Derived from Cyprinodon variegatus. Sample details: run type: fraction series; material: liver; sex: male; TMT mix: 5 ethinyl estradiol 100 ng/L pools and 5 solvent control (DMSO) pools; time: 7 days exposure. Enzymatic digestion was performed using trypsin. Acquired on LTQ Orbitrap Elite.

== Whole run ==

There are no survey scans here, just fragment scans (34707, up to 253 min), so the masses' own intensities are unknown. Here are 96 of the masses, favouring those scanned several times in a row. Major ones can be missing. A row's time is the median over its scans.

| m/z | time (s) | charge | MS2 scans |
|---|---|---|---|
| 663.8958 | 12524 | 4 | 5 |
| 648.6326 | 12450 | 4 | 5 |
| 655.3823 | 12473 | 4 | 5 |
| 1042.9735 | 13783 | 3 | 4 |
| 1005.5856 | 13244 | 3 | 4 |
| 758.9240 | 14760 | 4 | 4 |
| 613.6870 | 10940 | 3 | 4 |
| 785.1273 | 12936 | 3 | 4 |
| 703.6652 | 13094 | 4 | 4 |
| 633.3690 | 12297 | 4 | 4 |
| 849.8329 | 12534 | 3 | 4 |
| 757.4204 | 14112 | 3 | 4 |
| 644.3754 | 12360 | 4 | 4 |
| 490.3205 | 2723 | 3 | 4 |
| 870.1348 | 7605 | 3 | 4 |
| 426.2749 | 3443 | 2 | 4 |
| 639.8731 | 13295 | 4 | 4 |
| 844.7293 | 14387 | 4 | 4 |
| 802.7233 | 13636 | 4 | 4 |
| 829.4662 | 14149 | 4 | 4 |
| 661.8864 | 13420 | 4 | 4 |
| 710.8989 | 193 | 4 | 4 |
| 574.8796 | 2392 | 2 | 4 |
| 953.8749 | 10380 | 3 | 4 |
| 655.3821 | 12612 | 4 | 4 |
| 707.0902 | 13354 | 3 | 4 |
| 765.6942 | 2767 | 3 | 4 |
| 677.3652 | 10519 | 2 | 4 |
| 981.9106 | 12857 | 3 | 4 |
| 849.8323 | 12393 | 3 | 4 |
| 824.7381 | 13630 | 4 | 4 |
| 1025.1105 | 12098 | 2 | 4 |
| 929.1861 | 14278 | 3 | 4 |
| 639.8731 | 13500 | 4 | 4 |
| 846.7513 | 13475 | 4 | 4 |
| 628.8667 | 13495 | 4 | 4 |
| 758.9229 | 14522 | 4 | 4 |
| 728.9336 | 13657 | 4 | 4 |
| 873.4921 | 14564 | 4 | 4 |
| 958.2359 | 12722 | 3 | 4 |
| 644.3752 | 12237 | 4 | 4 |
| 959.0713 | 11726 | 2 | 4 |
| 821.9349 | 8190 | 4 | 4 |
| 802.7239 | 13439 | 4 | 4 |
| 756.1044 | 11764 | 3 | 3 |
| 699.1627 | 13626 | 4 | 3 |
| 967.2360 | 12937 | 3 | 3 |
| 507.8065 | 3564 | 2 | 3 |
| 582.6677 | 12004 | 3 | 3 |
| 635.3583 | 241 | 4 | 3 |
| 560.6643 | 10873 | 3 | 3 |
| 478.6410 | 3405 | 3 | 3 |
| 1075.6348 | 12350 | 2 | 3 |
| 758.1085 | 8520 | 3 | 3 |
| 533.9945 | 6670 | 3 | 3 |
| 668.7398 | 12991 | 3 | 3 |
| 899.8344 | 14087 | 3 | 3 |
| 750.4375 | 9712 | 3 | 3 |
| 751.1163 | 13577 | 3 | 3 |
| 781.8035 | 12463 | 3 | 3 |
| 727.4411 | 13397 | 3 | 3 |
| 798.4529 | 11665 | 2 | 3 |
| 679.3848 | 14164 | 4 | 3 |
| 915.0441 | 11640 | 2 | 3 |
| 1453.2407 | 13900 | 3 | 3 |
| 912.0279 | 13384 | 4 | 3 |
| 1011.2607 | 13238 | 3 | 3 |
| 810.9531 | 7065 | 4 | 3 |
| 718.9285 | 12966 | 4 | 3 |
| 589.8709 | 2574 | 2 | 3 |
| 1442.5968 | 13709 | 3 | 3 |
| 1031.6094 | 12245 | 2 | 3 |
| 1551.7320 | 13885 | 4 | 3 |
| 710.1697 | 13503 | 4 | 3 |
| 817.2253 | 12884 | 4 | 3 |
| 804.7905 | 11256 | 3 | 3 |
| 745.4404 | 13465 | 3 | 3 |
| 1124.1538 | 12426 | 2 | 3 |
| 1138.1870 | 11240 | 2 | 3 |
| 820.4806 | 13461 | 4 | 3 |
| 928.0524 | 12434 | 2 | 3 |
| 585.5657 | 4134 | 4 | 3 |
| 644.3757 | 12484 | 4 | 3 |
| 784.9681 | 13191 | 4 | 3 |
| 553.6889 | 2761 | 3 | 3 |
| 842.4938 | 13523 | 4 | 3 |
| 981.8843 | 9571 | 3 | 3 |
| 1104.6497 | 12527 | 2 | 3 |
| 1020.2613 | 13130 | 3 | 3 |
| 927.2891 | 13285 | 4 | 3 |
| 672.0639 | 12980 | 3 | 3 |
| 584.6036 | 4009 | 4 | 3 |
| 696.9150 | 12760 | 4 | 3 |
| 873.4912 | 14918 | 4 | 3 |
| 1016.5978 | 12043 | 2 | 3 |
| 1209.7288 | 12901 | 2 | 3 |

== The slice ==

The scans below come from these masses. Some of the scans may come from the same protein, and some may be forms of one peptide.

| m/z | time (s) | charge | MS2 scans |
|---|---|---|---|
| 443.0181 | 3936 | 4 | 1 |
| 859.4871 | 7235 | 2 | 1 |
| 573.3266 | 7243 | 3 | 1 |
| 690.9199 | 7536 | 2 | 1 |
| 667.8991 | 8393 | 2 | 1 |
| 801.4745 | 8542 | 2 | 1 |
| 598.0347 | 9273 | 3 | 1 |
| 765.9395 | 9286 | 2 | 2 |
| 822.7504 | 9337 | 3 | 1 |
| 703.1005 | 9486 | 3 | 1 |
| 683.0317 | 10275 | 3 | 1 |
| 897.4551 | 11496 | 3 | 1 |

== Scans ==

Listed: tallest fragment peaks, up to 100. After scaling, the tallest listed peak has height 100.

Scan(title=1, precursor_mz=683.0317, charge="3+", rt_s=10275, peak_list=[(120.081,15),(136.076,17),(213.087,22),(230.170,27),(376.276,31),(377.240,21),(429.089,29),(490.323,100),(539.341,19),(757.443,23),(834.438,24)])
Identified fragments:
ion	m/z
y1	376.276
y2	539.341
y4	757.443
b1	377.240
b2	490.323
b5	834.438
int PD	213.087
immonium F	120.081
immonium Y	136.076
cleaved tag	230.170
Putative peptide: (tmt)-FIPC(cam)SPFPDFAYK(tmt) (confidence 99%)
From: Dihydropyrimidinase like 3 (A0A3Q2FHQ8)

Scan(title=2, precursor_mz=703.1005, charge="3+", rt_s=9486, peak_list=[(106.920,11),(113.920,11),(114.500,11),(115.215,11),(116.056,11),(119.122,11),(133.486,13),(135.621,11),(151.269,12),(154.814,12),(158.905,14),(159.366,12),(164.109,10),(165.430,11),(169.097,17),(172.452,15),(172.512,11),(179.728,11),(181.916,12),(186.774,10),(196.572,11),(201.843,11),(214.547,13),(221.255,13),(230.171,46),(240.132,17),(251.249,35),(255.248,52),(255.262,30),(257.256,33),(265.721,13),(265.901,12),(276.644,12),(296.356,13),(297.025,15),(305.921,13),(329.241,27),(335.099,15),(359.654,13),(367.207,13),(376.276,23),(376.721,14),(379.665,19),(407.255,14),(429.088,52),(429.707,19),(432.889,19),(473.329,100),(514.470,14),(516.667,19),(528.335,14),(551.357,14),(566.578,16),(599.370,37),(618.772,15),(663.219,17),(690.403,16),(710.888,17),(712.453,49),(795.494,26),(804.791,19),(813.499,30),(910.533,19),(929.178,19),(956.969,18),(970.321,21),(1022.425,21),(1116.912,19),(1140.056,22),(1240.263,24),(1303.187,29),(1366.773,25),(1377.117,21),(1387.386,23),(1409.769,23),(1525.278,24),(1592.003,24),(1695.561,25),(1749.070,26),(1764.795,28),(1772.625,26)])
Identified fragments:
ion	m/z
y1	376.276
y2	473.329
b1	329.241
b3	528.335
b4	599.370
b5	712.453
b6	813.499
b6-H2O	795.494
cleaved tag	230.171
Putative peptide: (tmt)-VQAALTILNEPAALPK(tmt) (confidence 90%)
From: Saccharopine dehydrogenase-like oxidoreductase (A0A3Q2GFU3)

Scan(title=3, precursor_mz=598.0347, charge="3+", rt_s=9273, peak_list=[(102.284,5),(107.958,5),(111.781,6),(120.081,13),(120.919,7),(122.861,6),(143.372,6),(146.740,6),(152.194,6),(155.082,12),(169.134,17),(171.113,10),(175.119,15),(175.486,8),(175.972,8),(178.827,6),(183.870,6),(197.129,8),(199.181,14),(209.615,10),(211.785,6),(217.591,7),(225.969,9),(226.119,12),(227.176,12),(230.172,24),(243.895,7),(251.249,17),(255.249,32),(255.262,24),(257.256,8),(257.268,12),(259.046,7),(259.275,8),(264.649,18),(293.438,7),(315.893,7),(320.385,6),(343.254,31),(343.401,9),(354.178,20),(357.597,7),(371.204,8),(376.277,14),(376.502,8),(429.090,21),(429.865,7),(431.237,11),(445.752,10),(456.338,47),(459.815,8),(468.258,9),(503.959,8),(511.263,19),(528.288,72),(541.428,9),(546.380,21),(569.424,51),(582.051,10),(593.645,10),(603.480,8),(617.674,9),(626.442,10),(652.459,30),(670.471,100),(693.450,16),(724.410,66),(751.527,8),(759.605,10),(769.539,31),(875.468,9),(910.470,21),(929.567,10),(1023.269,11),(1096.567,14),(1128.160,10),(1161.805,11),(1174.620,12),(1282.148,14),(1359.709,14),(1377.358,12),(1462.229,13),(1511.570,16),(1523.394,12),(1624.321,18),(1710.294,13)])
Identified fragments:
ion	m/z
y1	175.119
y4	431.237
y5	528.288
y5(2+)	264.649
y7	724.410
y9	910.470
b1	343.254
b2	456.338
b3	569.424
b4	670.471
b5	769.539
y5-NH3	511.263
b4-H2O	652.459
b5-H2O	751.527
a3	541.428
int PG	155.082
int PV-CO	169.134
int IG	171.113
int PV	197.129
int LI-CO	199.181
int PGA	226.119
int LI	227.176
int PGAQ	354.178
cleaved tag	230.172
Putative peptide: (tmt)-LLITVIGEPVPGAQR (confidence 99%)
From: Galectin (A0A3Q2FZV7)

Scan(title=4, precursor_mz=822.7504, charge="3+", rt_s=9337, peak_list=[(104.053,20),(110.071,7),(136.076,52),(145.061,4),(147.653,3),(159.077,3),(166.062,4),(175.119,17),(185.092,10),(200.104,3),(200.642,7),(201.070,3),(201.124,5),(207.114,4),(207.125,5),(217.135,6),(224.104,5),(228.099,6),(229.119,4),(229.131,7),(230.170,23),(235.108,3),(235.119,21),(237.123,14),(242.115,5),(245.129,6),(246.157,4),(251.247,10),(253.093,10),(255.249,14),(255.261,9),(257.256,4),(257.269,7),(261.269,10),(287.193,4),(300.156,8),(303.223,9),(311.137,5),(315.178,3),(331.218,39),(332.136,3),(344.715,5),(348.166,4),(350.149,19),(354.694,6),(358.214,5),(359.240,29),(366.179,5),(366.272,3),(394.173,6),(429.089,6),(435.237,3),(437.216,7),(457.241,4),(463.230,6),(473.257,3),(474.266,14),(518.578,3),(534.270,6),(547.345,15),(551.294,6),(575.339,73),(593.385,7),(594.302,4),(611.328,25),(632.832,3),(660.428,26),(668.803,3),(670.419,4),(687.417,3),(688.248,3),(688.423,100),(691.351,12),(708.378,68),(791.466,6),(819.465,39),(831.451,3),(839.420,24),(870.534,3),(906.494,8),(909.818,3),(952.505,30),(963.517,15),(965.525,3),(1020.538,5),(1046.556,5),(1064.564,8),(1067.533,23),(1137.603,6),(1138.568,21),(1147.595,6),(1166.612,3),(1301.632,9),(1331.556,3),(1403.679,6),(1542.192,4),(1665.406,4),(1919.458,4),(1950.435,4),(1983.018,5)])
Identified fragments:
ion	m/z
y1	175.119
y2	246.157
y3	359.240
y4	474.266
y5	611.328
y6	708.378
y6(2+)	354.694
y7	839.420
y8	952.505
y9	1067.533
y9(2+)	534.270
y10	1138.568
y11	1301.632
b1	331.218
b3	575.339
b4	688.423
b5	819.465
b6	906.494
b7	963.517
b8	1064.564
y2-NH3	229.131
y4-NH3	457.241
y5-NH3	594.302
y6-NH3	691.351
b4-H2O	670.419
b8-H2O	1046.556
b9-H2O	1147.595
a1	303.223
a3	547.345
a4	660.428
a5	791.466
int SG	145.061
int GT	159.077
int DL-CO	201.124
int YA-CO	207.114
int PH-CO	207.125
int PF-CO	217.135
int DL	229.119
int YA	235.108
int PH	235.119
int PF	245.129
int HD	253.093
int ADL	300.156
int PHD	350.149
int PFL	358.214
int HDL	366.179
int HDLA	437.216
int PHDL	463.230
immonium M	104.053
immonium H	110.071
immonium Y	136.076
cleaved tag	230.170
Putative peptide: (tmt)-TPFLMSGTTYADLMPHDLAR (confidence 99%)
From: Hydroxyacyl-CoA dehydrogenase trifunctional multienzyme complex subunit beta (A0A3Q2DRC6)

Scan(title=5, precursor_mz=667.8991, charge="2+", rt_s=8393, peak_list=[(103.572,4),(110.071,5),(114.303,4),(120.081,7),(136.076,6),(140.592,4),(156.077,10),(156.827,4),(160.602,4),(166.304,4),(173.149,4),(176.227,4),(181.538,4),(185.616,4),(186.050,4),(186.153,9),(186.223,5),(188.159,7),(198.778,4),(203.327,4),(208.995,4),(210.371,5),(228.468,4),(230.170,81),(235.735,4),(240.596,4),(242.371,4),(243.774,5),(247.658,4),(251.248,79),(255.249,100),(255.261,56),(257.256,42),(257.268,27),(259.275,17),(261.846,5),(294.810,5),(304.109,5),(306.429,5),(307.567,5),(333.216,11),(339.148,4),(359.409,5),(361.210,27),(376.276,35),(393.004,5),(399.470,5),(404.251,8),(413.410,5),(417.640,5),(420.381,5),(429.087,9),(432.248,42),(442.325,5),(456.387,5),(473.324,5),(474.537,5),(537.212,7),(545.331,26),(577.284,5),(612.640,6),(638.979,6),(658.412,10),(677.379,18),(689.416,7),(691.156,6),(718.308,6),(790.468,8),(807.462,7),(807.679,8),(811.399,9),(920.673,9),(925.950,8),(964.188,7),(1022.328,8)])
Identified fragments:
ion	m/z
y1	376.276
y3	677.379
y4	790.468
b1	361.210
b2	432.248
b3	545.331
b4	658.412
a1	333.216
a2	404.251
cleaved tag	230.170
Putative peptide: (tmt)-MALIWDK(tmt) (confidence 90%)
From: Dihydropyrimidinase like 3 (A0A3Q2FHQ8)

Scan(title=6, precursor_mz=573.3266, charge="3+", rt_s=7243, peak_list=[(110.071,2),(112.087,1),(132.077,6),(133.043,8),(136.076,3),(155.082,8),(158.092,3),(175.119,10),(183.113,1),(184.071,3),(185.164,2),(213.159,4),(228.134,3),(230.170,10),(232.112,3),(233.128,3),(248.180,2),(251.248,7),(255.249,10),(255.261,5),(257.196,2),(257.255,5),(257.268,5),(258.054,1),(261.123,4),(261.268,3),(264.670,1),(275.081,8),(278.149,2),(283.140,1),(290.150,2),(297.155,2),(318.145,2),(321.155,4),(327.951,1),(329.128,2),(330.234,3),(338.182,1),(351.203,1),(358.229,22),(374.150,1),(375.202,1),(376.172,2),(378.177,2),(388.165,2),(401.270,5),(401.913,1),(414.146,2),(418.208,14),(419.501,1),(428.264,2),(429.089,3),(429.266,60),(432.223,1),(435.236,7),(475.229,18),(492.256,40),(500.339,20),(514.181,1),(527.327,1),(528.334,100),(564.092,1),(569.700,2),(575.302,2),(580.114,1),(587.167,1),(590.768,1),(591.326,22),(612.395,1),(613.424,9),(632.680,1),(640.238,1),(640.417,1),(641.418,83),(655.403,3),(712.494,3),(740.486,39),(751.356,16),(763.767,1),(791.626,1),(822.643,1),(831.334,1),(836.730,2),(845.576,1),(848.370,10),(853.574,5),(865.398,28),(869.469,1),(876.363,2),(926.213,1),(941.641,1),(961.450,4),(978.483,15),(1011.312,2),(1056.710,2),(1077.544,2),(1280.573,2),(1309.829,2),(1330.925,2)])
Identified fragments:
ion	m/z
y1	175.119
y2	338.182
y3	435.236
y4	492.256
y5	591.326
y6	751.356
y7	865.398
y8	978.483
y9	1077.544
b1	358.229
b2	429.266
b3	528.334
b4	641.418
b5	740.486
b6	853.574
y1-NH3	158.092
y2-NH3	321.155
y3-NH3	418.208
y4-NH3	475.229
y7-NH3	848.370
y8-NH3	961.450
a1	330.234
a2	401.270
a3	500.339
a4	613.424
a5	712.494
int GP	155.082
int VI-CO	185.164
int VI	213.159
int LN	228.134
int PY-CO	233.128
int PY	261.123
int NC(cam)	275.081
int GPY	318.145
int NC(cam)V	374.150
int LNC(cam)	388.165
immonium R-NH3	112.087
immonium C(cam)	133.043
immonium Y	136.076
cleaved tag	230.170
Putative peptide: (tmt)-QAVIVLNC(cam)VGPYR (confidence 99%)
From: Saccharopine dehydrogenase-like oxidoreductase (A0A3Q2GFU3)

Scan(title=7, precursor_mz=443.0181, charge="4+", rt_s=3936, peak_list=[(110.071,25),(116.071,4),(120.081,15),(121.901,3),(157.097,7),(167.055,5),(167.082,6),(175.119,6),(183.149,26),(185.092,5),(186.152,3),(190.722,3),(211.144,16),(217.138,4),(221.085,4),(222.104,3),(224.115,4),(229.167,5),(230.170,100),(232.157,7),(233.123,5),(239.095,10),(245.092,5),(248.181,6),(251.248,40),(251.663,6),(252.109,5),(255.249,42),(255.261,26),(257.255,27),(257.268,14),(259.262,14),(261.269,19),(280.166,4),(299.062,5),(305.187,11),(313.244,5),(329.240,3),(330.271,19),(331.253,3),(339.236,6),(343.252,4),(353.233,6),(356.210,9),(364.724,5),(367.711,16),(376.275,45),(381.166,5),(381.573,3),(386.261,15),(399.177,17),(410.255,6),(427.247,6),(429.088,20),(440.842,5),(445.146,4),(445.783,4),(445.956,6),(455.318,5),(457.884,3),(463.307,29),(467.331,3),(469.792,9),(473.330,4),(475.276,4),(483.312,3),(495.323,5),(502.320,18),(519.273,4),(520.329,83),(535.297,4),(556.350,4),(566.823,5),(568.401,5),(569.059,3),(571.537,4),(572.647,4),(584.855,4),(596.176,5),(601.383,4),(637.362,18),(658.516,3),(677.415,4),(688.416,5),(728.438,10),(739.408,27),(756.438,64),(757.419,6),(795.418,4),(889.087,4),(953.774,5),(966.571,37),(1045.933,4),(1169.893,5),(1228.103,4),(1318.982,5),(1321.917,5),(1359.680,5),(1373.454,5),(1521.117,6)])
Identified fragments:
ion	m/z
y1	376.275
y2	463.307
y2(2+)	232.157
y3	520.329
b3	399.177
b4	756.438
b5(2+)	427.247
b6	966.571
y3-H2O	502.320
y3-H2O(2+)	251.663
y4-H2O	601.383
y5-H2O	688.416
b2-NH3	245.092
b3-H2O	381.166
b4-NH3	739.408
b6-NH3(2+)	475.276
b8-H2O(2+)	566.823
a4	728.438
int K(tmt)PL	568.401
immonium H	110.071
immonium F	120.081
cleaved tag	230.170
Putative peptide: FNHK(tmt)PLPSVGSK(tmt) (confidence 99%)
From: Saccharopine dehydrogenase-like oxidoreductase (A0A3Q2GFU3)

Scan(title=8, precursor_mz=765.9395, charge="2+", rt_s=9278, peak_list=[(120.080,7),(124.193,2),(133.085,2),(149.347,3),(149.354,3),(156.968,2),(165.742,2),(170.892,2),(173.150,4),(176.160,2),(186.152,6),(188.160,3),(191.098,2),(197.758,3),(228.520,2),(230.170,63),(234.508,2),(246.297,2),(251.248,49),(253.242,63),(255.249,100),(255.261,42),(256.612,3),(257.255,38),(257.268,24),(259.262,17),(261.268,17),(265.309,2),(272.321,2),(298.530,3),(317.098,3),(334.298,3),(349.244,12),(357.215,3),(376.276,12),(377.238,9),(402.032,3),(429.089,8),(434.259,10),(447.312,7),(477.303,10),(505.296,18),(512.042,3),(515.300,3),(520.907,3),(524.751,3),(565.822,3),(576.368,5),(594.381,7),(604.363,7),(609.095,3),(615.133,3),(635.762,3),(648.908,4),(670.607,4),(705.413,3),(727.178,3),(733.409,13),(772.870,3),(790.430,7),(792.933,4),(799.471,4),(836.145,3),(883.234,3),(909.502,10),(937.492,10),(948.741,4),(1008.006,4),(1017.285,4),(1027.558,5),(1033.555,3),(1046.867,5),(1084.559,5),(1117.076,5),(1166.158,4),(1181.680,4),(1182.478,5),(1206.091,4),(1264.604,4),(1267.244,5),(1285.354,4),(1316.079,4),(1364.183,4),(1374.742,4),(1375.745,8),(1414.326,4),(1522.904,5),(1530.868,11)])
Identified fragments:
ion	m/z
y1	376.276
y2	447.312
y3	594.381
b1	377.238
b2	434.259
b3	505.296
b4	604.363
b5	733.409
b6	790.430
b7	937.492
b8	1084.559
y3-H2O	576.368
y6-H2O	909.502
a1	349.244
a3	477.303
a5	705.413
prec	1530.868
immonium F	120.080
cleaved tag	230.170
Putative peptide: (tmt)-FGAVEGFFAK(tmt) (confidence 99%)
From: Prostaglandin E synthase 2-like (A0A3Q2EJQ8)

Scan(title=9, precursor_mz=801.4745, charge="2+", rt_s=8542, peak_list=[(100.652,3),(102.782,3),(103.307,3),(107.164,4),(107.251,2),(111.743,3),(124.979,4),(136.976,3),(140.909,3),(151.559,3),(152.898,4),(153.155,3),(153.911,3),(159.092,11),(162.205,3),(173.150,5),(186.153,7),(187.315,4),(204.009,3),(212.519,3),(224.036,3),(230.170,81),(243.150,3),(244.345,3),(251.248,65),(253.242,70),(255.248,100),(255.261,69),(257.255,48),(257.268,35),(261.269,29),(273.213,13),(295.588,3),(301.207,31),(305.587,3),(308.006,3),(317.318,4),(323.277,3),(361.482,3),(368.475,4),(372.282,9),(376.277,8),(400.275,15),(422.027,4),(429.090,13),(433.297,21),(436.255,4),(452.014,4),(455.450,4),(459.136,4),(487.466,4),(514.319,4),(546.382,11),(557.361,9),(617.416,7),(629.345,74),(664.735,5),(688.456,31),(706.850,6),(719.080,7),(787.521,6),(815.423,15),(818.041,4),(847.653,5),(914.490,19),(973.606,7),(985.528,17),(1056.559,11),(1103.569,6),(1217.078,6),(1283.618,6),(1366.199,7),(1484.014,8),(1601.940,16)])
Identified fragments:
ion	m/z
y1	376.277
y2	433.297
y3	546.382
y4	617.416
y5	688.456
y6	787.521
y7	973.606
b1	301.207
b2	400.275
b3	514.319
b4	629.345
b5	815.423
b6	914.490
b7	985.528
b8	1056.559
a1	273.213
a2	372.282
prec	1601.940
immonium W	159.092
cleaved tag	230.170
Putative peptide: (tmt)-AVNDWVAAIGK(tmt) (confidence 99%)
From: Prostaglandin E synthase 2-like (A0A3Q2EJQ8)

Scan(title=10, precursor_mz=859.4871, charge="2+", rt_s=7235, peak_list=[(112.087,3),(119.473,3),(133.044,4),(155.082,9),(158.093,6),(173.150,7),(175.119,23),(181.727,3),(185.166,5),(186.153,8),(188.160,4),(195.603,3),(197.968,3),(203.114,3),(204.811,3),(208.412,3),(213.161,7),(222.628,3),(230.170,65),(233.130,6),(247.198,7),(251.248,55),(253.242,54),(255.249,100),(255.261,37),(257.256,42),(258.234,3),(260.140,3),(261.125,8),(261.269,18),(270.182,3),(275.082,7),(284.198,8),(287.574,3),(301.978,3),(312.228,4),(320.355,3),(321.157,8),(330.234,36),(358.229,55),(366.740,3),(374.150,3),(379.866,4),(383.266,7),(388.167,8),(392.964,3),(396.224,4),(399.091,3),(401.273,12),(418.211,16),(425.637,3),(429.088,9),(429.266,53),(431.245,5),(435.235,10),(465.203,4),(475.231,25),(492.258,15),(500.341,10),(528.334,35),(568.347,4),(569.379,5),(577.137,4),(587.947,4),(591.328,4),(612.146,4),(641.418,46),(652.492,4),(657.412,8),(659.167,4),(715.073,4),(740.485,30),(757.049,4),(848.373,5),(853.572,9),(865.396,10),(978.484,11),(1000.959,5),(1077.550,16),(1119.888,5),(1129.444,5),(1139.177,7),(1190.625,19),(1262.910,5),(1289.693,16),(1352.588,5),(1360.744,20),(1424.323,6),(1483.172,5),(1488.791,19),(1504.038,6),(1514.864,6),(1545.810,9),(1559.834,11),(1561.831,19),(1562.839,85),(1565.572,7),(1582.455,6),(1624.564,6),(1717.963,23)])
Same neutral mass as scan 6, in a different charge state and at about the same time. The peaks in common include that scan's b6, y1, y3, y4, y5, y7, y8 and y9.
Identified fragments:
ion	m/z
y1	175.119
y3	435.235
y4	492.258
y5	591.328
y7	865.396
y8	978.484
y9	1077.550
y10	1190.625
y11	1289.693
y12	1360.744
b1	358.229
b2	429.266
b3	528.334
b4	641.418
b5	740.485
b6	853.572
y1-NH3	158.093
y2-NH3	321.157
y3-NH3	418.211
y4-NH3	475.231
y7-NH3	848.373
a1	330.234
a2	401.273
a3	500.341
prec	1717.963
int AVI	284.198
int VIV	312.228
int NC(cam)V	374.150
int AVIV	383.266
int LNC(cam)	388.167
immonium R-NH3	112.087
immonium C(cam)	133.044
cleaved tag	230.170
Putative peptide: (tmt)-QAVIVLNC(cam)VGPYR (confidence 99%)
From: Saccharopine dehydrogenase-like oxidoreductase (A0A3Q2GFU3)

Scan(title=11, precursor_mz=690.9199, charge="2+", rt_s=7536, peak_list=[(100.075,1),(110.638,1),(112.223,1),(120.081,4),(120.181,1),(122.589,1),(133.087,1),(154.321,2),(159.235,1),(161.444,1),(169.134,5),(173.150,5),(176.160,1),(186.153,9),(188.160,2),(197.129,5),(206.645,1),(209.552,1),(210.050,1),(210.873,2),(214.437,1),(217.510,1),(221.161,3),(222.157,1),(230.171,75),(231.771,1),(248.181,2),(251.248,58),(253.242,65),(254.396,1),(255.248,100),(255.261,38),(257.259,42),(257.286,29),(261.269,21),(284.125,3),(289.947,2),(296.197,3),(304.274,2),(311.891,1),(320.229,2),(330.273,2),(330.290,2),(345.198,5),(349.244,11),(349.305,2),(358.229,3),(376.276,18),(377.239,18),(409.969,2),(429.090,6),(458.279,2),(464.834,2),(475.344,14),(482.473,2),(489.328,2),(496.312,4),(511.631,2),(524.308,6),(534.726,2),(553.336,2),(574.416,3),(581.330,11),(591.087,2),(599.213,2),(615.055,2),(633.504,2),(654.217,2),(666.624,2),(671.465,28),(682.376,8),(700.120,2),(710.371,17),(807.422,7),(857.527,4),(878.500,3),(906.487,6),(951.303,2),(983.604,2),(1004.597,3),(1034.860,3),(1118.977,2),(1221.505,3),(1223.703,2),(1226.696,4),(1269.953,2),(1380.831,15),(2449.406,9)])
Identified fragments:
ion	m/z
y1	376.276
y2	475.344
y3	574.416
y4	671.465
y6	857.527
y7	1004.597
b1	377.239
b2	524.308
b3	581.330
b4	710.371
b5	807.422
b6	906.487
a1	349.244
a2	496.312
a3	553.336
a4	682.376
a6	878.500
prec	1380.831
int GEP	284.125
int PVV	296.197
immonium F	120.081
cleaved tag	230.171
Putative peptide: (tmt)-FFGEPVVK(tmt) (confidence 99%)
From: Saccharopine dehydrogenase-like oxidoreductase (A0A3Q2GFU3)

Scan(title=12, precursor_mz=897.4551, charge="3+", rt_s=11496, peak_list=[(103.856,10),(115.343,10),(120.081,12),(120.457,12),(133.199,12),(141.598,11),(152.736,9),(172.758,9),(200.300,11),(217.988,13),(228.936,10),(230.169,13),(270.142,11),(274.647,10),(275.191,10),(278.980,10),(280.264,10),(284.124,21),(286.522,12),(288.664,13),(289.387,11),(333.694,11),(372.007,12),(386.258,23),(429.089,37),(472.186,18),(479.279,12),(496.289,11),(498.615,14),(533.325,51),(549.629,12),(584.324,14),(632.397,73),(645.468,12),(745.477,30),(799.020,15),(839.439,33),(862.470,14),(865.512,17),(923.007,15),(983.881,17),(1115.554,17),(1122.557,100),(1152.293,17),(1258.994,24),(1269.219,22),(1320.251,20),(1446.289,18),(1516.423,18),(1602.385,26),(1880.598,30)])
Identified fragments:
ion	m/z
y7	839.439
y10	1122.557
b2	386.258
b3	533.325
b4	632.397
b5	745.477
int PAD	284.124
int PADMG	472.186
immonium F	120.081
cleaved tag	230.169
Putative peptide: (tmt)-GVFVIGSC(cam)GFDSIPADMGVLYTR (confidence 90%)
From: Saccharopine dehydrogenase-like oxidoreductase (A0A3Q2GFU3)

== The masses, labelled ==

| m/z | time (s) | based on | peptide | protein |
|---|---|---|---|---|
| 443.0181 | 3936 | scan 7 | FNHK(tmt)PLPSVGSK(tmt) | Saccharopine dehydrogenase-like oxidoreductase (A0A3Q2GFU3) |
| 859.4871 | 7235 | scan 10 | (tmt)-QAVIVLNC(cam)VGPYR | Saccharopine dehydrogenase-like oxidoreductase (A0A3Q2GFU3) |
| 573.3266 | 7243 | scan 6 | (tmt)-QAVIVLNC(cam)VGPYR | Saccharopine dehydrogenase-like oxidoreductase (A0A3Q2GFU3) |
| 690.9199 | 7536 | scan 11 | (tmt)-FFGEPVVK(tmt) | Saccharopine dehydrogenase-like oxidoreductase (A0A3Q2GFU3) |
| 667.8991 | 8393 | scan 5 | (tmt)-MALIWDK(tmt) | Dihydropyrimidinase like 3 (A0A3Q2FHQ8) |
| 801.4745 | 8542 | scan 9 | (tmt)-AVNDWVAAIGK(tmt) | Prostaglandin E synthase 2-like (A0A3Q2EJQ8) |
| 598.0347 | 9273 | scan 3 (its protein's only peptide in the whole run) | (tmt)-LLITVIGEPVPGAQR | Galectin (A0A3Q2FZV7) (rests on one peptide) |
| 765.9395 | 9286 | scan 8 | (tmt)-FGAVEGFFAK(tmt) | Prostaglandin E synthase 2-like (A0A3Q2EJQ8) |
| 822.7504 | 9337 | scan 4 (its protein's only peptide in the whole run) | (tmt)-TPFLMSGTTYADLMPHDLAR | Hydroxyacyl-CoA dehydrogenase trifunctional multienzyme complex subunit beta (A0A3Q2DRC6) (rests on one peptide) |
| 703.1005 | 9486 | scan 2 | (tmt)-VQAALTILNEPAALPK(tmt) | Saccharopine dehydrogenase-like oxidoreductase (A0A3Q2GFU3) |
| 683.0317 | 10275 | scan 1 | (tmt)-FIPC(cam)SPFPDFAYK(tmt) | Dihydropyrimidinase like 3 (A0A3Q2FHQ8) |
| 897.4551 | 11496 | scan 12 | (tmt)-GVFVIGSC(cam)GFDSIPADMGVLYTR | Saccharopine dehydrogenase-like oxidoreductase (A0A3Q2GFU3) |

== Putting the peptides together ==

- Scans 1 and 5: 2 peptides of Dihydropyrimidinase like 3 (A0A3Q2FHQ8). These scans cover residues 362-368 and 468-480 of its 569 residues.
- Scans 2, 6, 7, 10, 11 and 12: 5 peptides of Saccharopine dehydrogenase-like oxidoreductase (A0A3Q2GFU3). These scans cover residues 94-114, 148-170, 220-231 and 379-394 of its 424 residues.
- Scans 8 and 9: 2 peptides of Prostaglandin E synthase 2-like (A0A3Q2EJQ8). These scans cover residues 79-88 and 119-129 of its 186 residues.